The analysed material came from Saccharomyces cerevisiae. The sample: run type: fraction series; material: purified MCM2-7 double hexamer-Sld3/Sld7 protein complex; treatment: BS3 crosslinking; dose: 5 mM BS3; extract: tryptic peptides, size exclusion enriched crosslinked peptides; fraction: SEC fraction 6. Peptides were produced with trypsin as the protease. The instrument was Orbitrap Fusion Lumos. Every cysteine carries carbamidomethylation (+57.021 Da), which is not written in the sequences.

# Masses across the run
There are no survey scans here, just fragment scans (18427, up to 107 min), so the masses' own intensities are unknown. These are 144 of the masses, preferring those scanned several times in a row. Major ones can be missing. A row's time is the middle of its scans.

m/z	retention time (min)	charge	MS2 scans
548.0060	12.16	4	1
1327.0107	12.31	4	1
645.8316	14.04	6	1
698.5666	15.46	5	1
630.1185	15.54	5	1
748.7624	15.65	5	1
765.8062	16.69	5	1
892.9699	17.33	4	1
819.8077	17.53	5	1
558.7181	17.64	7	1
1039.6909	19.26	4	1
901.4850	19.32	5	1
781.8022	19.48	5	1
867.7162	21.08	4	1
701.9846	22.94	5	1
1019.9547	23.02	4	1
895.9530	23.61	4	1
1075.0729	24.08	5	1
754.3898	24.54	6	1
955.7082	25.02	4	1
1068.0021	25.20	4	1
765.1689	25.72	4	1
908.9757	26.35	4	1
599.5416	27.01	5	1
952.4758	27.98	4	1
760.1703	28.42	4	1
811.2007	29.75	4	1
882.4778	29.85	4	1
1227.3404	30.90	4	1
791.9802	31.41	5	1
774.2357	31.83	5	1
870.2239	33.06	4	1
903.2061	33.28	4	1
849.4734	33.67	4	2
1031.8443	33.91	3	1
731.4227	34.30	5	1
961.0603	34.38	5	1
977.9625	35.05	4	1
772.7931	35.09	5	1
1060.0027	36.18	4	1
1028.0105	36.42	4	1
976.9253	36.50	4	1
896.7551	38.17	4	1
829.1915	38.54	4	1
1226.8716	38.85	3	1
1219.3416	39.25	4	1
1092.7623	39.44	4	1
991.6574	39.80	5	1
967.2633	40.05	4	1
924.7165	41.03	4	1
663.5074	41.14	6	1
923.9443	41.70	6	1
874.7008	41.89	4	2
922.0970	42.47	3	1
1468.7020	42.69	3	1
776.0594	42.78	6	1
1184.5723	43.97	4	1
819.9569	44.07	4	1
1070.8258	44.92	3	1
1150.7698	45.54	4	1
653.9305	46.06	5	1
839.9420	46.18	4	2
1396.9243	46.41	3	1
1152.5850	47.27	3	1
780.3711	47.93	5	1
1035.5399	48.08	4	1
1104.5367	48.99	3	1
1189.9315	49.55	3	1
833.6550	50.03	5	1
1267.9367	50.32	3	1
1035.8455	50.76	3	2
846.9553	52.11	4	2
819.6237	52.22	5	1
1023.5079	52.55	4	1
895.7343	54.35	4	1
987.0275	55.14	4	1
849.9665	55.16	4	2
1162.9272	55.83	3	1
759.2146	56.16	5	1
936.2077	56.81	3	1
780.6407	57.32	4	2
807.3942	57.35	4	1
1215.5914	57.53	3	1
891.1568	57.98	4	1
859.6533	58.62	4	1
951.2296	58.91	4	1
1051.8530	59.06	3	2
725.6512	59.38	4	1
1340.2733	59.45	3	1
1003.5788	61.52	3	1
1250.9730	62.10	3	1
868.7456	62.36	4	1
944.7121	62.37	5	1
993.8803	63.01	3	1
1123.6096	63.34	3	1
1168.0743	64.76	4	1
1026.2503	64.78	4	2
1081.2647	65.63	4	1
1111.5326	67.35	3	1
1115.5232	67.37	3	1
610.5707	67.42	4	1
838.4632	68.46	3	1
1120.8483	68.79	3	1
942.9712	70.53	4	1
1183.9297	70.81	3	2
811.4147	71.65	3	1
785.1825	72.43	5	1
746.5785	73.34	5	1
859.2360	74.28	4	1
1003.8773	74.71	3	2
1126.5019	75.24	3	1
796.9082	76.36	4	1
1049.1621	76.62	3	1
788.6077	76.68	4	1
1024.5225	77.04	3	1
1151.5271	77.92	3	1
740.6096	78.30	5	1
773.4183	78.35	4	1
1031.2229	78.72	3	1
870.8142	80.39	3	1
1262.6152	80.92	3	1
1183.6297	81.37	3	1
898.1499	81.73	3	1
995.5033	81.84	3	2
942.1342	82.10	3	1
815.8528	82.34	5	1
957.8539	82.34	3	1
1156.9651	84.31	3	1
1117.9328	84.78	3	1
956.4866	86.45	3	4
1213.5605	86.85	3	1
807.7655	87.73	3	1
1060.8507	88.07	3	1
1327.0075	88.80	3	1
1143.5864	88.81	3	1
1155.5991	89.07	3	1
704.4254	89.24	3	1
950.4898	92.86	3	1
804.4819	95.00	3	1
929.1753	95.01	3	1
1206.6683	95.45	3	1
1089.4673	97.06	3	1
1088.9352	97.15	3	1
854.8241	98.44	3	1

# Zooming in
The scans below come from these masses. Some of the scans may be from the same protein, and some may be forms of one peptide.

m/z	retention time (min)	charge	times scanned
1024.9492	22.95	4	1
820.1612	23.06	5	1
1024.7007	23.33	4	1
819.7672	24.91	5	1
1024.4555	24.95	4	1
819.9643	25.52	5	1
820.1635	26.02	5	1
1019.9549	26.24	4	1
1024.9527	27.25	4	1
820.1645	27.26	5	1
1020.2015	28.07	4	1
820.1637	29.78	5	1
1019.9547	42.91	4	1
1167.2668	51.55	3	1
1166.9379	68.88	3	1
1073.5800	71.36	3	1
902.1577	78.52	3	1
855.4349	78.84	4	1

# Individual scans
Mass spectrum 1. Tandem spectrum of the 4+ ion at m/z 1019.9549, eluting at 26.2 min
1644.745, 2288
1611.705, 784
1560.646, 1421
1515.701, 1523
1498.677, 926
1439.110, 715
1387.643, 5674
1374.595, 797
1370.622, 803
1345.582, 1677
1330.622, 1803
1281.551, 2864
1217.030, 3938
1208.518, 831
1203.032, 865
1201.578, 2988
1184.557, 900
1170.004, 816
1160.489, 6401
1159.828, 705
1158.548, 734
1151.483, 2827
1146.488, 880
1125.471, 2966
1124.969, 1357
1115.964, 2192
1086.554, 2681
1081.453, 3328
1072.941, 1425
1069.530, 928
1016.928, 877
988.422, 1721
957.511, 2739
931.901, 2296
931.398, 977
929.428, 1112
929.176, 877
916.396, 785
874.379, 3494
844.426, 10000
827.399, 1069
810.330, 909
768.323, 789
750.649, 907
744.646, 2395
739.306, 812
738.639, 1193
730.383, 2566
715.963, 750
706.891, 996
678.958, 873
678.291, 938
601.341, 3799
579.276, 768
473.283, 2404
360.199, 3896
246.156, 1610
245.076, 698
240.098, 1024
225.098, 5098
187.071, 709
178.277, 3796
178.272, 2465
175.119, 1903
Marked peaks: 175.119: y1 | 187.071: EG internal | 225.098: b2 | 245.076: ED internal | 246.156: y2 | 360.199: y3 | 473.283: y4 | 601.341: y5 | 678.291: b18+++ | 730.383: y6 | 810.330: b14++ | 827.399: y7-NH3 | 844.426: y7 | 874.379: b15++ | 916.396: b25+++ | 931.398: b16++ | 957.511: y8 | 988.422: b17++ | 1016.928: b18++ | 1069.530: y9-NH3 | 1072.941: b19-NH3++ | 1081.453: b19++ | 1086.554: y9 | 1115.964: b20-H2O++ | 1124.969: b20++ | 1125.471: b20++ M+1 | 1151.483: b21-H2O++ | 1160.489: b21++ | 1184.557: y10-NH3 | 1201.578: y10 | 1208.518: b22-NH3++ | 1217.030: b22++ | 1281.551: b23++ | 1330.622: y11 | 1345.582: b24++ | 1370.622: y12-NH3 | 1387.643: y12 | 1498.677: y13-NH3 | 1515.701: y13 | 1560.646: b28++ | 1644.745: y14
What it could be:
1. SHPEND(-18.01)EDREGEELKNNGESAIEQGEDEINEQLNAR, probability 15%
2. SHPENDED(-18.01)REGEELKNNGESAIEQGEDEINEQLNAR, probability 15%
3. SHPENDEDREGEE(-18.01)LKNNGESAIEQGEDEINEQLNAR, probability 10%
4. SHPENDE(-18.01)DREGEELKNNGESAIEQGEDEINEQLNAR, probability 10%
These differ only in where the modification sits.

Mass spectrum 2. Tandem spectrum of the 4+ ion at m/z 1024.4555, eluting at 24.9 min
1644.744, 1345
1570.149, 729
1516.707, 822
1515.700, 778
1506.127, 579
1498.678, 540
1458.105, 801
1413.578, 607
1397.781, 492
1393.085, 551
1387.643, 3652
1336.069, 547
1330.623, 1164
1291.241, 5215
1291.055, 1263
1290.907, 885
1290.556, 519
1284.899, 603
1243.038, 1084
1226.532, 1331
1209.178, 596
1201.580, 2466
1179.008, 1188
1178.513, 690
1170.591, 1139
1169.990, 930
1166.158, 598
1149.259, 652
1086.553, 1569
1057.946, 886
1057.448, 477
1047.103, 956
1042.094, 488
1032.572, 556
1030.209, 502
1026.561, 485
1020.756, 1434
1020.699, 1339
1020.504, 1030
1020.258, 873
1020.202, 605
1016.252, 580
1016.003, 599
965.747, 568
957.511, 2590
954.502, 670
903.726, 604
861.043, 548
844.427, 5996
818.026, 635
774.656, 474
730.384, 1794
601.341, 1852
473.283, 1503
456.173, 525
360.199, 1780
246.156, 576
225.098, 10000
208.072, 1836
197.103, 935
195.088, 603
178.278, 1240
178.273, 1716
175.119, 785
Marked peaks: 175.119: y1 | 197.103: a2 | 225.098: b2 | 246.156: y2 | 360.199: y3 | 456.173: PEND internal | 473.283: y4 | 601.341: y5 | 730.384: y6 | 844.427: y7 | 957.511: y8 | 1020.202: parent-NH3++++ | 1086.553: y9 | 1201.580: y10 | 1290.556: b23++ | 1290.907: y34+++ | 1291.055: b23++ M+1 | 1330.623: y11 | 1387.643: y12 | 1498.678: y13-NH3 | 1515.700: y13 | 1516.707: y13 M+1 | 1644.744: y14
What it could be:
1. SHPENDEDREGEELKNNGESAIEQGEDEINEQLNAR, probability 90%

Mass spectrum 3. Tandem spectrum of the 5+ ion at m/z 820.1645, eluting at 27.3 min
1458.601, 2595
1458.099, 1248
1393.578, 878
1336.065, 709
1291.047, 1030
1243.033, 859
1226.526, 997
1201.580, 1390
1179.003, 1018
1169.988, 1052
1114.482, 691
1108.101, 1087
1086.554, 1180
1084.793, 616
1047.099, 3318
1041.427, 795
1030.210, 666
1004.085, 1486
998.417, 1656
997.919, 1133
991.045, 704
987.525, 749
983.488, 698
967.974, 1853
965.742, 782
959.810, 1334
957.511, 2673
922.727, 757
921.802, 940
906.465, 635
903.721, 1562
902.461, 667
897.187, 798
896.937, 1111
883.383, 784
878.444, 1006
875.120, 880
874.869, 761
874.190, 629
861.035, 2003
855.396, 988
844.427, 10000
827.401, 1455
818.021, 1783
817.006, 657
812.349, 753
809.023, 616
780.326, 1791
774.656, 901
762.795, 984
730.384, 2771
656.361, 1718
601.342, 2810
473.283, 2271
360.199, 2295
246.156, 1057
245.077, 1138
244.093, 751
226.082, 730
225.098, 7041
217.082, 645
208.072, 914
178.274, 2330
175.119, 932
Marked peaks: 175.119: y1 | 217.082: ES internal | 225.098: b2 | 226.082: EN-H2O internal | 244.093: EN internal | 245.077: DE internal | 246.156: y2 | 360.199: y3 | 473.283: y4 | 601.342: y5 | 730.384: y6 | 762.795: b13++ | 780.326: b21+++ | 818.021: b22+++ | 827.401: y7-NH3 | 844.427: y7 | 861.035: b23+++ | 874.869: b15-NH3++ | 883.383: b15++ | 903.721: b24+++ | 922.727: b25+++ | 957.511: y8 | 965.742: b26+++ | 997.919: b17++ | 998.417: b17++ M+1 | 1004.085: b27+++ | 1047.099: b28+++ | 1084.793: b29+++ | 1086.554: y9 | 1169.988: b21++ | 1201.580: y10 | 1226.526: b22++ | 1291.047: b23++
What it could be:
1. SHPENDEDREGEELKN(+0.98)NGESAIEQGEDEINEQLNAR via the M+1 peak, probability 85%

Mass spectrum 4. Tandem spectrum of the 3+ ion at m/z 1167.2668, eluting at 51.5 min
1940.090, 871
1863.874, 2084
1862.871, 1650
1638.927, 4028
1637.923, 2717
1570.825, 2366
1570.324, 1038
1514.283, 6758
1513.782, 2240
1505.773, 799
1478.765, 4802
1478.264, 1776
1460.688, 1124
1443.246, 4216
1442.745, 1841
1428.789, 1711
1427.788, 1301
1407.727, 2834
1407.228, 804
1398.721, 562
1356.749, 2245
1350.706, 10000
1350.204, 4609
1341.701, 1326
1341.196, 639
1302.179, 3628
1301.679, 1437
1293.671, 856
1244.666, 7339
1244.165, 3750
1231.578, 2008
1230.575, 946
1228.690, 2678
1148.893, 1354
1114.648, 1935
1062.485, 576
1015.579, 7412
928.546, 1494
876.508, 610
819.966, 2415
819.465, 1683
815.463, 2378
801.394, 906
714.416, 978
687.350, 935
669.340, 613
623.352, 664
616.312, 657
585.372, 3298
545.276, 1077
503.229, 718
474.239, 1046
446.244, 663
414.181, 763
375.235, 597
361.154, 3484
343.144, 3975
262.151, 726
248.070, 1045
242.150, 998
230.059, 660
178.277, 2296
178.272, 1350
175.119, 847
Marked peaks: 175.119: y1 | 230.059: b2-H2O | 248.070: b2 | 262.151: y2 | 343.144: b3-H2O | 361.154: b3 | 375.235: y3 | 446.244: a4 | 474.239: b4 | 545.276: b5 | 585.372: y5 | 616.312: b6 | 623.352: PLAQNV internal | 669.340: b7-H2O | 687.350: b7 | 714.416: y6 | 801.394: b8 | 815.463: y7 | 819.465: y15++ | 819.966: y15++ M+1 | 928.546: y8 | 1015.579: y9 | 1114.648: y10 | 1228.690: y11 | 1244.165: y23++ | 1244.666: y23++ M+1 | 1301.679: y24++ | 1302.179: y24++ M+1 | 1341.196: y25-H2O++ | 1341.701: y25-NH3++ | 1350.204: y25++ | 1350.706: y25++ M+1 | 1356.749: y12 | 1398.721: y26-NH3++ | 1407.228: y26++ | 1427.788: y13 | 1428.789: y13 M+1 | 1442.745: y27++ | 1443.246: y27++ M+1 | 1478.264: y28++ | 1478.765: y28++ M+1 | 1513.782: y29++ | 1514.283: y29++ M+1 | 1570.324: y30++ | 1570.825: y30++ M+1 | 1637.923: y15 | 1638.927: y15 M+1 | 1862.871: b18 | 1863.874: b18 M+1
What it could be:
1. CSIIAAANPN(+0.98)GGRYN(+0.98)STLPLAQNVSLTEPILSR, probability 95%

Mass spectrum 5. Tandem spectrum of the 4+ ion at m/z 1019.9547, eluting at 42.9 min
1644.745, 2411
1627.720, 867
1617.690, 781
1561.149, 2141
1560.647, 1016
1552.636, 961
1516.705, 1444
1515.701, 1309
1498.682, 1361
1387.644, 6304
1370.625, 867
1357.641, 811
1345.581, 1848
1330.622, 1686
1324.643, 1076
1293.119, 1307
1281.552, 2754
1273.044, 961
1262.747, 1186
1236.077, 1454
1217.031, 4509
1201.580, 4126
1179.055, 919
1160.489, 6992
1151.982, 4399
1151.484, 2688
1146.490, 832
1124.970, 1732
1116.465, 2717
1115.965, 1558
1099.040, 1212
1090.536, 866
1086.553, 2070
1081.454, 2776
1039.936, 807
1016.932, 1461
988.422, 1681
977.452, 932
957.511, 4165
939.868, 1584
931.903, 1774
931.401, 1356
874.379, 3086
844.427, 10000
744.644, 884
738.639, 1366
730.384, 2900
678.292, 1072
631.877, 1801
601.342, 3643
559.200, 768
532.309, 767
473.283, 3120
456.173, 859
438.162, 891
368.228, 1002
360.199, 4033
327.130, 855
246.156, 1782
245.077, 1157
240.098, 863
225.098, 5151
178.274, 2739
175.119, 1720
Marked peaks: 175.119: y1 | 225.098: b2 | 245.077: ED internal | 246.156: y2 | 360.199: y3 | 438.162: PEND(-18.01) internal | 473.283: y4 | 601.342: y5 | 678.292: b18+++ | 730.384: y6 | 844.427: y7 | 874.379: b15++ | 931.401: b16++ | 931.903: b16++ M+1 | 957.511: y8 | 988.422: b17++ | 1016.932: b18++ | 1081.454: b19++ | 1086.553: y9 | 1115.965: b20-H2O++ | 1116.465: b20-H2O++ M+1 | 1124.970: b20++ | 1151.484: b21-H2O++ | 1151.982: b21-NH3++ | 1160.489: b21++ | 1201.580: y10 | 1217.031: b22++ | 1273.044: b23-NH3++ | 1281.552: b23++ | 1330.622: y11 | 1345.581: b24++ | 1370.625: y12-NH3 | 1387.644: y12 | 1498.682: y13-NH3 | 1515.701: y13 | 1516.705: y13 M+1 | 1560.647: b28++ | 1561.149: b28++ M+1 | 1627.720: y14-NH3 | 1644.745: y14
What it could be:
1. SHPEND(-18.01)EDREGEELKNNGESAIEQGEDEINEQLNAR, probability 15%
2. SHPENDED(-18.01)REGEELKNNGESAIEQGEDEINEQLNAR, probability 15%
3. SHPENDEDRE(-18.01)GEELKNNGESAIEQGEDEINEQLNAR, probability 10%
4. SHPENDEDREGE(-18.01)ELKNNGESAIEQGEDEINEQLNAR, probability 10%
These differ only in where the modification sits.

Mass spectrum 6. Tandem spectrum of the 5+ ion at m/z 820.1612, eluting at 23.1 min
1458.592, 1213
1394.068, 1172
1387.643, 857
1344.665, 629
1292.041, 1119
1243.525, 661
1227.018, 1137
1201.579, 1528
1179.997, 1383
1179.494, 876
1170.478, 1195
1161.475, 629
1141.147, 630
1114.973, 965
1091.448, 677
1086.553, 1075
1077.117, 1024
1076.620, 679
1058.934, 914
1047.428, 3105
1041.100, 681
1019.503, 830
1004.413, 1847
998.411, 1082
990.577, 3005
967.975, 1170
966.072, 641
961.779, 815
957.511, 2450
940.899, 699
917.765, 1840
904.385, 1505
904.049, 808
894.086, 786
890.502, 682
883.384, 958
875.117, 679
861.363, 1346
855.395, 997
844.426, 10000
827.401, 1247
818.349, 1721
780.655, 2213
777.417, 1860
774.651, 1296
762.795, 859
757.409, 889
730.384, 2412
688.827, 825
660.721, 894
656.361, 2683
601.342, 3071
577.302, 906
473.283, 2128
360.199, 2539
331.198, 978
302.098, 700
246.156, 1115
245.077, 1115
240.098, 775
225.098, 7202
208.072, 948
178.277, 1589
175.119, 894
Relative to scan 2, the neutral mass is about 1.98 Da heavier. Recurring here: that scan's y4, y5, y6, y7, y8, y9, y10 and y12.
Marked peaks: 175.119: y1 | 225.098: b2 | 245.077: DE internal | 246.156: y2 | 302.098: N(+0.98)GE internal | 360.199: y3 | 473.283: y4 | 601.342: y5 | 730.384: y6 | 762.795: b13++ | 780.655: b21+++ | 818.349: b22+++ | 827.401: y7-NH3 | 844.426: y7 | 861.363: b23+++ | 883.384: b15++ | 904.049: b24+++ | 904.385: b24+++ M+1 | 940.899: b16++ | 957.511: y8 | 966.072: b26+++ | 998.411: b17++ | 1004.413: b27+++ | 1047.428: b28+++ | 1086.553: y9 | 1091.448: b19++ | 1161.475: b21-H2O++ | 1170.478: b21++ | 1201.579: y10 | 1227.018: b22++ | 1387.643: y12
What it could be:
1. SHPENDEDREGEELKN(+0.98)N(+0.98)GESAIEQGEDEINEQLNAR, probability 95%

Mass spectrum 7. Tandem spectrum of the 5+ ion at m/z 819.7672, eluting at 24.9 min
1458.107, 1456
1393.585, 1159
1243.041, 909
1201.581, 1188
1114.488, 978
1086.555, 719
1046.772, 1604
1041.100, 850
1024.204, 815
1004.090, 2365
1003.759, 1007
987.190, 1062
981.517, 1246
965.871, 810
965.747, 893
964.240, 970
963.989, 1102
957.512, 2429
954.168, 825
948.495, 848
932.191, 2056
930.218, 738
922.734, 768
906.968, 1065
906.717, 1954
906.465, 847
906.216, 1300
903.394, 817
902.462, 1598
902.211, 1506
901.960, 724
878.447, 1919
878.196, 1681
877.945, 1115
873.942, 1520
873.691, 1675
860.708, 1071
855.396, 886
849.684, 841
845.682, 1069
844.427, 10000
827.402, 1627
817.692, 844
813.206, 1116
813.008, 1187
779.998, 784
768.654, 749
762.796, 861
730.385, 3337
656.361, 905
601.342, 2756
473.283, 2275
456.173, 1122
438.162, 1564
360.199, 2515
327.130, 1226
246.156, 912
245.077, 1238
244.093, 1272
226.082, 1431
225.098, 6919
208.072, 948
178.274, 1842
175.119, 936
The same neutral mass as scan 2, at another charge and at about the same time. The peaks in common include that scan's y3, y4, y5, y6, y7, y8, y9 and y10.
Marked peaks: 175.119: y1 | 225.098: b2 | 226.082: EN-H2O internal | 244.093: EN internal | 245.077: DE internal | 246.156: y2 | 360.199: y3 | 456.173: PEND internal | 473.283: y4 | 601.342: y5 | 730.385: y6 | 762.796: b13++ | 779.998: b21+++ | 817.692: b22+++ | 827.402: y7-NH3 | 844.427: y7 | 860.708: b23+++ | 903.394: b24+++ | 957.512: y8 | 1003.759: b27+++ | 1004.090: b27+++ M+1 | 1046.772: b28+++ | 1086.555: y9 | 1201.581: y10
What it could be:
1. SHPENDEDREGEELKNNGESAIEQGEDEINEQLNAR, probability 90%

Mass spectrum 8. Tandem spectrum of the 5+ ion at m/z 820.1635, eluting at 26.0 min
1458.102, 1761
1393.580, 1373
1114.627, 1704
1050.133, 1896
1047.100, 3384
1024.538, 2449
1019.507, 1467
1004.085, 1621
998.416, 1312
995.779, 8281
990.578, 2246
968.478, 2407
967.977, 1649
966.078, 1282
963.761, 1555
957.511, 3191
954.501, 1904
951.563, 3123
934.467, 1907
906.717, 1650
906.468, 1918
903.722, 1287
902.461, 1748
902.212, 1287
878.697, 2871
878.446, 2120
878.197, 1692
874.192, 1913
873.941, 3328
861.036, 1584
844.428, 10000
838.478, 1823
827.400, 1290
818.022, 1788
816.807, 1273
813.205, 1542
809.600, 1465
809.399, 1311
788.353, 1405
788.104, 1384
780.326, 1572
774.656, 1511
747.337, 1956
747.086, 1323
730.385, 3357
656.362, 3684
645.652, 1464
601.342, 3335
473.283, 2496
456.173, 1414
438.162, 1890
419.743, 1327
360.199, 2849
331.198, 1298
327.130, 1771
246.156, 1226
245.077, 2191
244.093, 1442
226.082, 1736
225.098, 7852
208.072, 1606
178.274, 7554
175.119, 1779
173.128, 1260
Marked peaks: 175.119: y1 | 225.098: b2 | 246.156: y2 | 360.199: y3 | 456.173: PEND internal | 473.283: y4 | 601.342: y5 | 730.385: y6 | 780.326: b21+++ | 818.022: b22+++ | 827.400: y7-NH3 | 844.428: y7 | 861.036: b23+++ | 903.722: b24+++ | 957.511: y8 | 1004.085: b27+++ | 1047.100: b28+++
What it could be:
1. SHPENDEDREGEELKNN(+0.98)GESAIEQGEDEINEQLNAR via the M+1 peak, probability 45%
2. SHPEN(+0.98)DEDREGEELKNN(+0.98)GESAIEQGEDEINEQLNAR, probability 15%
3. SHPENDEDREGEELKN(+0.98)N(+0.98)GESAIEQGEDEINEQLNAR, probability 15%
4. SHPENDEDREGEELKN(+0.98)NGESAIEQGEDEINEQLNAR via the M+1 peak, probability 10%

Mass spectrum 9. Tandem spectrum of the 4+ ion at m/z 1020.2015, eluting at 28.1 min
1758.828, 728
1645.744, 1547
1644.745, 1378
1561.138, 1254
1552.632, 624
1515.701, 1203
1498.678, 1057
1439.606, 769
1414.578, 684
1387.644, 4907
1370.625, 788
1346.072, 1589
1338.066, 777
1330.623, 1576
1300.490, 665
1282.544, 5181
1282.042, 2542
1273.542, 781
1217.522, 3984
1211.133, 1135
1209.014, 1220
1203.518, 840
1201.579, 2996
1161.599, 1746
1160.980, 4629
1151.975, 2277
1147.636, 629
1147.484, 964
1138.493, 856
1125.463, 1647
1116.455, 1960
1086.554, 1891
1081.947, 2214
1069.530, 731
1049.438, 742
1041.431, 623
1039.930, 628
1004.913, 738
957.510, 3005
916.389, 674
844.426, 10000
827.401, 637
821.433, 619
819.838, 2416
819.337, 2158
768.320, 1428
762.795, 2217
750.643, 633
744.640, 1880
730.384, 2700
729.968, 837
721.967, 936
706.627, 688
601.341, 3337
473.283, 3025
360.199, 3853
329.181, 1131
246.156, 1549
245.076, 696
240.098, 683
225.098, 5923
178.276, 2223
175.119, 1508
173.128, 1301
Marked peaks: 175.119: y1 | 225.098: b2 | 245.076: DE internal | 246.156: y2 | 360.199: y3 | 473.283: y4 | 601.341: y5 | 730.384: y6 | 750.643: b20+++ | 762.795: b13++ | 819.337: b14++ | 819.838: b14++ M+1 | 827.401: y7-NH3 | 844.426: y7 | 957.510: y8 | 1069.530: y9-NH3 | 1081.947: b19++ | 1086.554: y9 | 1116.455: b20-H2O++ | 1125.463: b20++ | 1151.975: b21-H2O++ | 1160.980: b21++ | 1201.579: y10 | 1209.014: b22-NH3++ | 1217.522: b22++ | 1273.542: b23-NH3++ | 1282.042: b23++ | 1282.544: b23++ M+1 | 1330.623: y11 | 1346.072: b24++ | 1370.625: y12-NH3 | 1387.644: y12 | 1498.678: y13-NH3 | 1515.701: y13 | 1552.632: b28-NH3++ | 1561.138: b28++ | 1644.745: y14 | 1645.744: y14 M+1
What it could be:
1. SHPENDEDREGEELKN(-17.03)NGESAIEQGEDEINEQLNAR, probability 30%
2. SHPENDEDREGEELKNN(-17.03)GESAIEQGEDEINEQLNAR, probability 30%
These differ only in where the modification sits.

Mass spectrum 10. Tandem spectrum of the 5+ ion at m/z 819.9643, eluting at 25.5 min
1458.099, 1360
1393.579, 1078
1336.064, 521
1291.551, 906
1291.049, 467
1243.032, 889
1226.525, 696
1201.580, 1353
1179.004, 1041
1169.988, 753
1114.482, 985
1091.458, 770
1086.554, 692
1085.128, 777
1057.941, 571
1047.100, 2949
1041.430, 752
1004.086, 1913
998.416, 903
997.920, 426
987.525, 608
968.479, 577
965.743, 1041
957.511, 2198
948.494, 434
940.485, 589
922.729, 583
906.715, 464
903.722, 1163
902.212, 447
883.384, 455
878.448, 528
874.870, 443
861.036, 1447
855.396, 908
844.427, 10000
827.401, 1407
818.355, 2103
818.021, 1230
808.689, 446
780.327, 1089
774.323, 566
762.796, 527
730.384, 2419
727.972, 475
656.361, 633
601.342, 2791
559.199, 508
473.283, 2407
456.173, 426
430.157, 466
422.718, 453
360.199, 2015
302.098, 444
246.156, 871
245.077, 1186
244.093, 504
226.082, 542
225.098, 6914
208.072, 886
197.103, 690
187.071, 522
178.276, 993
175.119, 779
Compared with scan 6, the neutral mass is about 0.98 Da lighter. Shared peaks include scan 6's y3, y4, y5, y6, y7, y8, y9 and y10. Moved by the same mass, divided by the ion's charge: scan 6's b17++ to 997.920, b21++ to 1169.988, b21+++ to 780.327, b22++ to 1226.525, b22+++ to 818.021.
Marked peaks: 175.119: y1 | 187.071: EG internal | 197.103: a2 | 225.098: b2 | 226.082: EN-H2O internal | 244.093: EN internal | 245.077: DE internal | 246.156: y2 | 302.098: N(+0.98)GE internal | 360.199: y3 | 422.718: y7++ | 430.157: QGED internal | 456.173: PEND internal | 473.283: y4 | 601.342: y5 | 730.384: y6 | 762.796: b13++ | 780.327: b21+++ | 818.021: b22+++ | 818.355: b22+++ M+1 | 827.401: y7-NH3 | 844.427: y7 | 861.036: b23+++ | 874.870: b15-NH3++ | 883.384: b15++ | 903.722: b24+++ | 922.729: b25+++ | 940.485: y8-NH3 | 957.511: y8 | 965.743: b26+++ | 997.920: b17++ | 998.416: b17++ M+1 | 1004.086: b27+++ | 1047.100: b28+++ | 1086.554: y9 | 1169.988: b21++ | 1201.580: y10 | 1226.525: b22++ | 1291.049: b23++ | 1291.551: b23++ M+1
What it could be:
1. SHPENDEDREGEELKNN(+0.98)GESAIEQGEDEINEQLNAR, probability 85%
2. SHPENDEDREGEELKN(+0.98)NGESAIEQGEDEINEQLNAR, probability 15%
These differ only in where the modification sits.

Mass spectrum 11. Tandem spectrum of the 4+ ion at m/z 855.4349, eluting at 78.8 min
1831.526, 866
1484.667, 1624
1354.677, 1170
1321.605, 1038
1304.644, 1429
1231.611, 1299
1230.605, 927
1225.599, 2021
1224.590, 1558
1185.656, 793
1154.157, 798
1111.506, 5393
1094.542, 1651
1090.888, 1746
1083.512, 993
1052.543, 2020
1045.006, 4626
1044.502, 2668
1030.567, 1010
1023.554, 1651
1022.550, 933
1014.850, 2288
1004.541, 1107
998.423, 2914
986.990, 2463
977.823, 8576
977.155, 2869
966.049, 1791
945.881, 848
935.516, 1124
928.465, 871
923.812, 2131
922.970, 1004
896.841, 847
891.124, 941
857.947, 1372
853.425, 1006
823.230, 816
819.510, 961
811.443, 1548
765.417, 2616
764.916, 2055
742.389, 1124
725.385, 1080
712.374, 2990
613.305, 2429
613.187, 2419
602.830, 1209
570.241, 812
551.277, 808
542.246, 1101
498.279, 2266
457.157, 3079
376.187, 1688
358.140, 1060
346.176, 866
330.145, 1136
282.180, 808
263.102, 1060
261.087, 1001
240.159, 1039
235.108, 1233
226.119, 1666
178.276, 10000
Marked peaks: 235.108: a2 | 263.102: b2 | 376.187: b3 | 498.279: y4 | 551.277: b9-NH3++ | 613.305: y5 | 712.374: y6 | 764.916: y13++ | 765.417: y13++ M+1 | 811.443: y7 | 857.947: y15++ | 923.812: y24+++ | 977.155: y25+++ | 986.990: y17++ | 1014.850: y26+++ | 1044.502: y18++ | 1045.006: y18++ M+1 | 1052.543: y27+++ | 1090.888: y28+++ | 1230.605: b21++
What it could be:
1. FDILCVVRDLVDEEADERLATFVVDSHVR via the M+1 peak, probability 99%

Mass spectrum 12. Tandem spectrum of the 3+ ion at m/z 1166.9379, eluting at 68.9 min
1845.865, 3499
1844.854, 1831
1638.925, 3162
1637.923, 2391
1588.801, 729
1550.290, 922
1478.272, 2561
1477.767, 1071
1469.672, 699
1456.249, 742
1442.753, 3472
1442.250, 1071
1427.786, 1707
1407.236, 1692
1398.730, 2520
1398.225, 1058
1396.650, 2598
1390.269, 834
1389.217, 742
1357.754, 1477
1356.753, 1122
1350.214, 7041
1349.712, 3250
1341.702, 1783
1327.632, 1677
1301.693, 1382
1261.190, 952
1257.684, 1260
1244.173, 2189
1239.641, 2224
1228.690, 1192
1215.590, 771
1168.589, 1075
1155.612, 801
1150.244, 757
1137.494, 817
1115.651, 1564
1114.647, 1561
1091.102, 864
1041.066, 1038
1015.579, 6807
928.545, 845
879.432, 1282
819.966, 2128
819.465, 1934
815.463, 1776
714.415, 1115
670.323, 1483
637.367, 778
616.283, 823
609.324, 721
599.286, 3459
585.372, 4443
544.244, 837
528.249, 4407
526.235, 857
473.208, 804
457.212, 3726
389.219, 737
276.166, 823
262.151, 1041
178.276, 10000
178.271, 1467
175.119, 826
Relative to scan 4, this peptide measures about 0.99 Da lighter. Shared peaks include scan 4's y9, y10, y11, y12, y13, y15, y15++ and y23++. Shifted by that mass, divided by the ion's charge: scan 4's y25++ to 1349.712, y27++ to 1442.250, y28++ to 1477.767.
Marked peaks: 175.119: y1 | 262.151: y2 | 585.372: y5 | 714.415: y6 | 815.463: y7 | 819.465: y15++ | 819.966: y15++ M+1 | 928.545: y8 | 1015.579: y9 | 1114.647: y10 | 1115.651: y10 M+1 | 1228.690: y11 | 1244.173: y23++ | 1349.712: y25++ | 1350.214: y25++ M+1 | 1356.753: y12 | 1357.754: y12 M+1 | 1398.225: y26-NH3++ | 1398.730: y26-NH3++ M+1 | 1427.786: y13 | 1442.250: y27++ | 1442.753: y27++ M+1 | 1477.767: y28++ | 1478.272: y28++ M+1 | 1637.923: y15 | 1638.925: y15 M+1 | 1844.854: b18-NH3 | 1845.865: b18-NH3 M+1
What it could be:
1. CSIIAAANPNGGRYN(+0.98)STLPLAQNVSLTEPILSR, probability 65%
2. CSIIAAANPN(+0.98)GGRYNSTLPLAQNVSLTEPILSR, probability 25%
These differ only in where the modification sits.

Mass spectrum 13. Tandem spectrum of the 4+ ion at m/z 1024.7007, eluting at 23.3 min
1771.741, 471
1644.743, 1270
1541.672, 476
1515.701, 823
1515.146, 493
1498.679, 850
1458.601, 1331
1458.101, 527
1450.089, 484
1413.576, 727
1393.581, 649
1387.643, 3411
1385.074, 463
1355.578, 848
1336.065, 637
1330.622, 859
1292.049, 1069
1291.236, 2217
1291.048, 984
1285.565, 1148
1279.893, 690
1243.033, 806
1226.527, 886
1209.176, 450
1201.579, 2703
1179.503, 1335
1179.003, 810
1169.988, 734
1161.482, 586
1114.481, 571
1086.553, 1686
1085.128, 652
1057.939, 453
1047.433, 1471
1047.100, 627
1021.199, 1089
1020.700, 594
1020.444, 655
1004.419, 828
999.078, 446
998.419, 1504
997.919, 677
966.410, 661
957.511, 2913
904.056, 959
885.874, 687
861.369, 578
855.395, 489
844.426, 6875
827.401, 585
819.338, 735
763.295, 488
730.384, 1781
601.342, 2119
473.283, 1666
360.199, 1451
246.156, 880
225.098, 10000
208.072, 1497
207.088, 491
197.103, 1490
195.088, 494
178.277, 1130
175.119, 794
Same neutral mass as scan 10, at another charge, but 2 min earlier. Shared peaks include that scan's y3, y4, y5, y6, y7, y8, y9 and y10.
Marked peaks: 175.119: y1 | 197.103: a2 | 207.088: b2-H2O | 225.098: b2 | 246.156: y2 | 360.199: y3 | 473.283: y4 | 601.342: y5 | 730.384: y6 | 819.338: b14++ | 827.401: y7-NH3 | 844.426: y7 | 957.511: y8 | 997.919: b17++ | 998.419: b17++ M+1 | 1020.444: parent-NH3++++ | 1020.700: parent-NH3++++ M+1 | 1047.100: b28+++ | 1047.433: b28+++ M+1 | 1086.553: y9 | 1161.482: b21-NH3++ | 1169.988: b21++ | 1201.579: y10 | 1226.527: b22++ | 1291.048: b23++ | 1291.236: y34+++ | 1330.622: y11 | 1387.643: y12 | 1498.679: y13-NH3 | 1515.701: y13 | 1644.743: y14
What it could be:
1. SHPENDEDREGEELKNN(+0.98)GESAIEQGEDEINEQLNAR, probability 60%
2. SHPENDEDREGEELKN(+0.98)NGESAIEQGEDEINEQLNAR, probability 10%
3. SHPEN(+0.98)DEDREGEELKNNGESAIEQGEDEINEQLNAR, probability 5%
These differ only in where the modification sits.

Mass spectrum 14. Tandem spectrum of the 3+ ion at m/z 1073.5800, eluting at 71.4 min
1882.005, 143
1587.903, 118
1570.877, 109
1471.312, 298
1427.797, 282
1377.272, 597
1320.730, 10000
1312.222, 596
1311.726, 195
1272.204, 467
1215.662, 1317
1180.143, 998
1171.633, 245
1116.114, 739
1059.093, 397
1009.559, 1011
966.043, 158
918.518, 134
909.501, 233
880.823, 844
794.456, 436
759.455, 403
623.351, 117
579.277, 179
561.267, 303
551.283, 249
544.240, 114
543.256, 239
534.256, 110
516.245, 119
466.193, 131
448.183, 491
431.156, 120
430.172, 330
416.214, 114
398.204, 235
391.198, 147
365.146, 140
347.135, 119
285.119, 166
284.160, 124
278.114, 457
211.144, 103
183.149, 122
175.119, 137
Marked peaks: 175.119: y1 | 183.149: LP-CO internal | 211.144: LP internal | 278.114: b2 | 347.135: b3-H2O | 365.146: b3 | 416.214: NSTL internal | 448.183: b4-H2O | 466.193: b4 | 551.283: a5 | 561.267: b5-H2O | 579.277: b5 | 623.351: PLAQNV internal | 759.455: y6 | 794.456: y13++ | 909.501: y15++ | 966.043: y16++ | 1009.559: y17++ | 1059.093: y18++ | 1116.114: y19++ | 1171.633: y20-NH3++ | 1180.143: y20++ | 1215.662: y21++ | 1272.204: y22++ | 1311.726: y23-H2O++ | 1312.222: y23-NH3++ | 1320.730: y23++ | 1377.272: y24++ | 1427.797: y25++ | 1471.312: y26++ | 1570.877: y13-NH3 | 1587.903: y13
What it could be:
1. YNSTLPLAQNVSLTEPILSRFDILCVVR, probability 99%

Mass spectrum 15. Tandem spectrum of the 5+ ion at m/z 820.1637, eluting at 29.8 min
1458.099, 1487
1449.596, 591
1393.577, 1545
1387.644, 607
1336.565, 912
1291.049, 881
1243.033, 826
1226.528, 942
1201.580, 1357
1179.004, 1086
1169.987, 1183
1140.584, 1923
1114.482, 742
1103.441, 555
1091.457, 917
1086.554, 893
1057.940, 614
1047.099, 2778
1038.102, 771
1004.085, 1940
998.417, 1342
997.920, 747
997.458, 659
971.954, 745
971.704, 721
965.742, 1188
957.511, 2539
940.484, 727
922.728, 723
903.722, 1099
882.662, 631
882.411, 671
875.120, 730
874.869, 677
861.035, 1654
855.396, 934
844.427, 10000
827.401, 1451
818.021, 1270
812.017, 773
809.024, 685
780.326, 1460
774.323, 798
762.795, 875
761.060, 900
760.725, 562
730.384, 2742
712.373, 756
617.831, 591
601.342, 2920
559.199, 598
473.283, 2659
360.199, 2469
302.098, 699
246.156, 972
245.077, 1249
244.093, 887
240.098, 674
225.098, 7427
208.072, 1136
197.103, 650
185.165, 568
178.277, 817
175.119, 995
Marked peaks: 175.119: y1 | 197.103: a2 | 225.098: b2 | 244.093: EN internal | 245.077: DE internal | 246.156: y2 | 302.098: GED internal | 360.199: y3 | 473.283: y4 | 601.342: y5 | 712.373: y6-H2O | 730.384: y6 | 762.795: b13++ | 780.326: b21+++ | 818.021: b22+++ | 827.401: y7-NH3 | 844.427: y7 | 861.035: b23+++ | 874.869: b15-NH3++ | 903.722: b24+++ | 922.728: b25+++ | 940.484: y8-NH3 | 957.511: y8 | 965.742: b26+++ | 997.920: b17++ | 998.417: b17++ M+1 | 1004.085: b27+++ | 1047.099: b28+++ | 1086.554: y9 | 1169.987: b21++ | 1201.580: y10 | 1226.528: b22++ | 1291.049: b23++ | 1387.644: y12
What it could be:
1. SHPENDEDREGEELKN(+0.98)NGESAIEQGEDEINEQLNAR via the M+1 peak, probability 85%

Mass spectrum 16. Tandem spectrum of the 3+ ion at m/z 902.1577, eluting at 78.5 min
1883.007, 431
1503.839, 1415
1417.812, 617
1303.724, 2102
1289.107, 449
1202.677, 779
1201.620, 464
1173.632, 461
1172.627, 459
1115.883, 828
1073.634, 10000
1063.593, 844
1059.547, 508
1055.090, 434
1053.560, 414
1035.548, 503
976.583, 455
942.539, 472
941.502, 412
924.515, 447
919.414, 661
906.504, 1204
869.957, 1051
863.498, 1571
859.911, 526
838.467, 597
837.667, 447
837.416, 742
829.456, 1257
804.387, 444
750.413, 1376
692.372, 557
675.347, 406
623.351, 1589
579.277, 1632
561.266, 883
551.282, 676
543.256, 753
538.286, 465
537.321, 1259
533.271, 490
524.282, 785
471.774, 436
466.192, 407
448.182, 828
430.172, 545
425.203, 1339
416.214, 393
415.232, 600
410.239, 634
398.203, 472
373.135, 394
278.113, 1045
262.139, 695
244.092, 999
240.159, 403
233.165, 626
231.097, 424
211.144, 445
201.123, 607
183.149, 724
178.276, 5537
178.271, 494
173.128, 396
Against scan 14, this peptide measures about 514.27 Da lighter. Recurring here: that scan's b2, b4 and b5. Moved by the same mass, divided by the ion's charge: scan 14's y13 to 1073.634 (y9 here), y13++ to 537.321 (y9++ here), y23++ to 1063.593 (y19++ here).
Marked peaks: 173.128: SL-CO internal | 183.149: LP-CO internal | 201.123: SL internal | 211.144: LP internal | 231.097: TE internal | 278.113: b2 | 410.239: PLAQ internal | 416.214: NSTL internal | 448.182: b4-H2O | 466.192: b4 | 524.282: PLAQN internal | 537.321: y9++ | 551.282: a5 | 561.266: b5-H2O | 579.277: b5 | 623.351: PLAQNV internal | 750.413: y6 | 863.498: y7 | 976.583: y8 | 1055.090: y19-NH3++ | 1063.593: y19++ | 1073.634: y9 | 1173.632: a11 | 1201.620: b11 | 1202.677: y10 | 1303.724: y11 | 1503.839: y13
What it could be:
1. YNSTLPLAQNVSLTEPILSRFDIL, probability 90%

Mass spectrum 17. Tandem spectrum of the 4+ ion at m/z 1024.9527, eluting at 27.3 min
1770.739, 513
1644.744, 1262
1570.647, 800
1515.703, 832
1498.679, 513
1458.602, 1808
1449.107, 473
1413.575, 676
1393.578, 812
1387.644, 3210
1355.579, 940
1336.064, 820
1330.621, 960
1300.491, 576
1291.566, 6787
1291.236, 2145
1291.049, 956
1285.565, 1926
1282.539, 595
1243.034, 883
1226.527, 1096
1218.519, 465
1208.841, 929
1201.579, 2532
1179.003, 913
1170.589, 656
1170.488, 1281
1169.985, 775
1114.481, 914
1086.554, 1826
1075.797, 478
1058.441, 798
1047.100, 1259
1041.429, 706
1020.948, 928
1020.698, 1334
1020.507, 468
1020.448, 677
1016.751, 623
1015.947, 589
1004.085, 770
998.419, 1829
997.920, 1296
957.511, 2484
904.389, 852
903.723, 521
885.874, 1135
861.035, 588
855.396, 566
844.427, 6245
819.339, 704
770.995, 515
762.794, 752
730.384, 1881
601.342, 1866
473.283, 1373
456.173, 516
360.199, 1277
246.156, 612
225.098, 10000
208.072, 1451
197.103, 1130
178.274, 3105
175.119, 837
Marked peaks: 175.119: y1 | 197.103: a2 | 225.098: b2 | 246.156: y2 | 360.199: y3 | 456.173: PEND internal | 473.283: y4 | 601.342: y5 | 730.384: y6 | 762.794: b13++ | 819.339: b14++ | 844.427: y7 | 861.035: b23+++ | 903.723: b24+++ | 957.511: y8 | 997.920: b17++ | 998.419: b17++ M+1 | 1004.085: b27+++ | 1020.448: parent-NH3++++ | 1020.698: parent-NH3++++ M+1 | 1020.948: parent-NH3++++ M+2 | 1047.100: b28+++ | 1086.554: y9 | 1169.985: b21++ | 1170.488: b21++ M+1 | 1201.579: y10 | 1226.527: b22++ | 1282.539: b23-NH3++ | 1291.049: b23++ | 1291.236: y34+++ | 1291.566: y34+++ M+1 | 1330.621: y11 | 1387.644: y12 | 1498.679: y13-NH3 | 1515.703: y13 | 1644.744: y14
What it could be:
1. SHPENDEDREGEELKNN(+0.98)GESAIEQGEDEINEQLNAR via the M+1 peak, probability 75%
2. SHPENDEDREGEELKN(+0.98)NGESAIEQGEDEINEQLNAR via the M+1 peak, probability 10%

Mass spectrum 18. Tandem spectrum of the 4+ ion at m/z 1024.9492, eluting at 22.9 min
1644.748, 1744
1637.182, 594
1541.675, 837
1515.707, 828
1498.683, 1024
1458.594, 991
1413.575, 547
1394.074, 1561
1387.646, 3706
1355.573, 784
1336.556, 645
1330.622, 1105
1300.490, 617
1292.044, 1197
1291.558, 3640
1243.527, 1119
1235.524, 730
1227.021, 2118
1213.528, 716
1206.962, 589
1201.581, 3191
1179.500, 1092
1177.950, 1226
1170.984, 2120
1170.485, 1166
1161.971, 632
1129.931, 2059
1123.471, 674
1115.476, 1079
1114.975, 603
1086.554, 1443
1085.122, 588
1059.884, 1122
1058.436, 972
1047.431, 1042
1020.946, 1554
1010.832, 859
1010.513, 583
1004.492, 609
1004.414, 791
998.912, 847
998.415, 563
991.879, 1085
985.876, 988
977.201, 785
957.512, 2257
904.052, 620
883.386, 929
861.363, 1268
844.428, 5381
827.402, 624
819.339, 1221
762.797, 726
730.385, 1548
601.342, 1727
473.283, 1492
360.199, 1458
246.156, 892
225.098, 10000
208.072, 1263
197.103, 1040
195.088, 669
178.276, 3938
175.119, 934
The same neutral mass as scan 6, at another charge and at about the same time. The peaks in common include scan 6's y4, y5, y6, y7, y8, y9, y10 and y12.
Marked peaks: 175.119: y1 | 197.103: a2 | 225.098: b2 | 246.156: y2 | 360.199: y3 | 473.283: y4 | 601.342: y5 | 730.385: y6 | 762.797: b13++ | 819.339: b14++ | 827.402: y7-NH3 | 844.428: y7 | 861.363: b23+++ | 883.386: b15++ | 904.052: b24+++ | 957.512: y8 | 998.415: b17++ | 998.912: b17++ M+1 | 1004.414: b27+++ | 1047.431: b28+++ | 1085.122: b29+++ | 1086.554: y9 | 1161.971: b21-NH3++ | 1170.485: b21++ | 1170.984: b21++ M+1 | 1201.581: y10 | 1227.021: b22++ | 1330.622: y11 | 1355.573: b24++ | 1387.646: y12 | 1498.683: y13-NH3 | 1515.707: y13 | 1644.748: y14
What it could be:
1. SHPENDEDREGEELKN(+0.98)N(+0.98)GESAIEQGEDEINEQLNAR, probability 95%

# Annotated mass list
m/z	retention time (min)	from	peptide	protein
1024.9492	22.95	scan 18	SHPENDEDREGEELKN(+0.98)N(+0.98)GESAIEQGEDEINEQLNAR	MCM2
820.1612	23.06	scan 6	SHPENDEDREGEELKN(+0.98)N(+0.98)GESAIEQGEDEINEQLNAR	MCM2
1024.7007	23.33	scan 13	SHPENDEDREGEELKNN(+0.98)GESAIEQGEDEINEQLNAR (uncertain)	MCM2, if the peptide is right
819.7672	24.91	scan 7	SHPENDEDREGEELKNNGESAIEQGEDEINEQLNAR	MCM2
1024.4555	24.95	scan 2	SHPENDEDREGEELKNNGESAIEQGEDEINEQLNAR	MCM2
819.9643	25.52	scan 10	SHPENDEDREGEELKNN(+0.98)GESAIEQGEDEINEQLNAR (site uncertain)	MCM2
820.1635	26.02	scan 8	SHPENDEDREGEELKNN(+0.98)GESAIEQGEDEINEQLNAR via the M+1 peak (only a guess)	MCM2, if the peptide is right
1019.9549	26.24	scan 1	SHPEND(-18.01)EDREGEELKNNGESAIEQGEDEINEQLNAR (only a guess)	MCM2, if the peptide is right
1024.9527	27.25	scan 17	SHPENDEDREGEELKNN(+0.98)GESAIEQGEDEINEQLNAR via the M+1 peak (uncertain)	MCM2
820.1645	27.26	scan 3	SHPENDEDREGEELKN(+0.98)NGESAIEQGEDEINEQLNAR via the M+1 peak	MCM2
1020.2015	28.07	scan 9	SHPENDEDREGEELKN(-17.03)NGESAIEQGEDEINEQLNAR (only a guess)	MCM2, if the peptide is right
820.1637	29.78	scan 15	SHPENDEDREGEELKN(+0.98)NGESAIEQGEDEINEQLNAR via the M+1 peak	MCM2
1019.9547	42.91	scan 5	SHPEND(-18.01)EDREGEELKNNGESAIEQGEDEINEQLNAR (only a guess)	MCM2, if the peptide is right
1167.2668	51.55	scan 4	CSIIAAANPN(+0.98)GGRYN(+0.98)STLPLAQNVSLTEPILSR	MCM2
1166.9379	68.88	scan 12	CSIIAAANPNGGRYN(+0.98)STLPLAQNVSLTEPILSR (site uncertain)	MCM2
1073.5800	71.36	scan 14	YNSTLPLAQNVSLTEPILSRFDILCVVR	MCM2
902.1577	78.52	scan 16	YNSTLPLAQNVSLTEPILSRFDIL	MCM2
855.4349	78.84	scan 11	FDILCVVRDLVDEEADERLATFVVDSHVR via the M+1 peak	MCM2

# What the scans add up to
- Scans 2, 3, 4, 6, 7, 10, 11, 12, 14, 15, 16, 17 and 18: 5 peptides of DNA replication licensing factor MCM2 (MCM2, P29469). These scans cover residues 644-741 of its 868 residues. Scans 1, 5, 8, 9 and 13 may belong here too.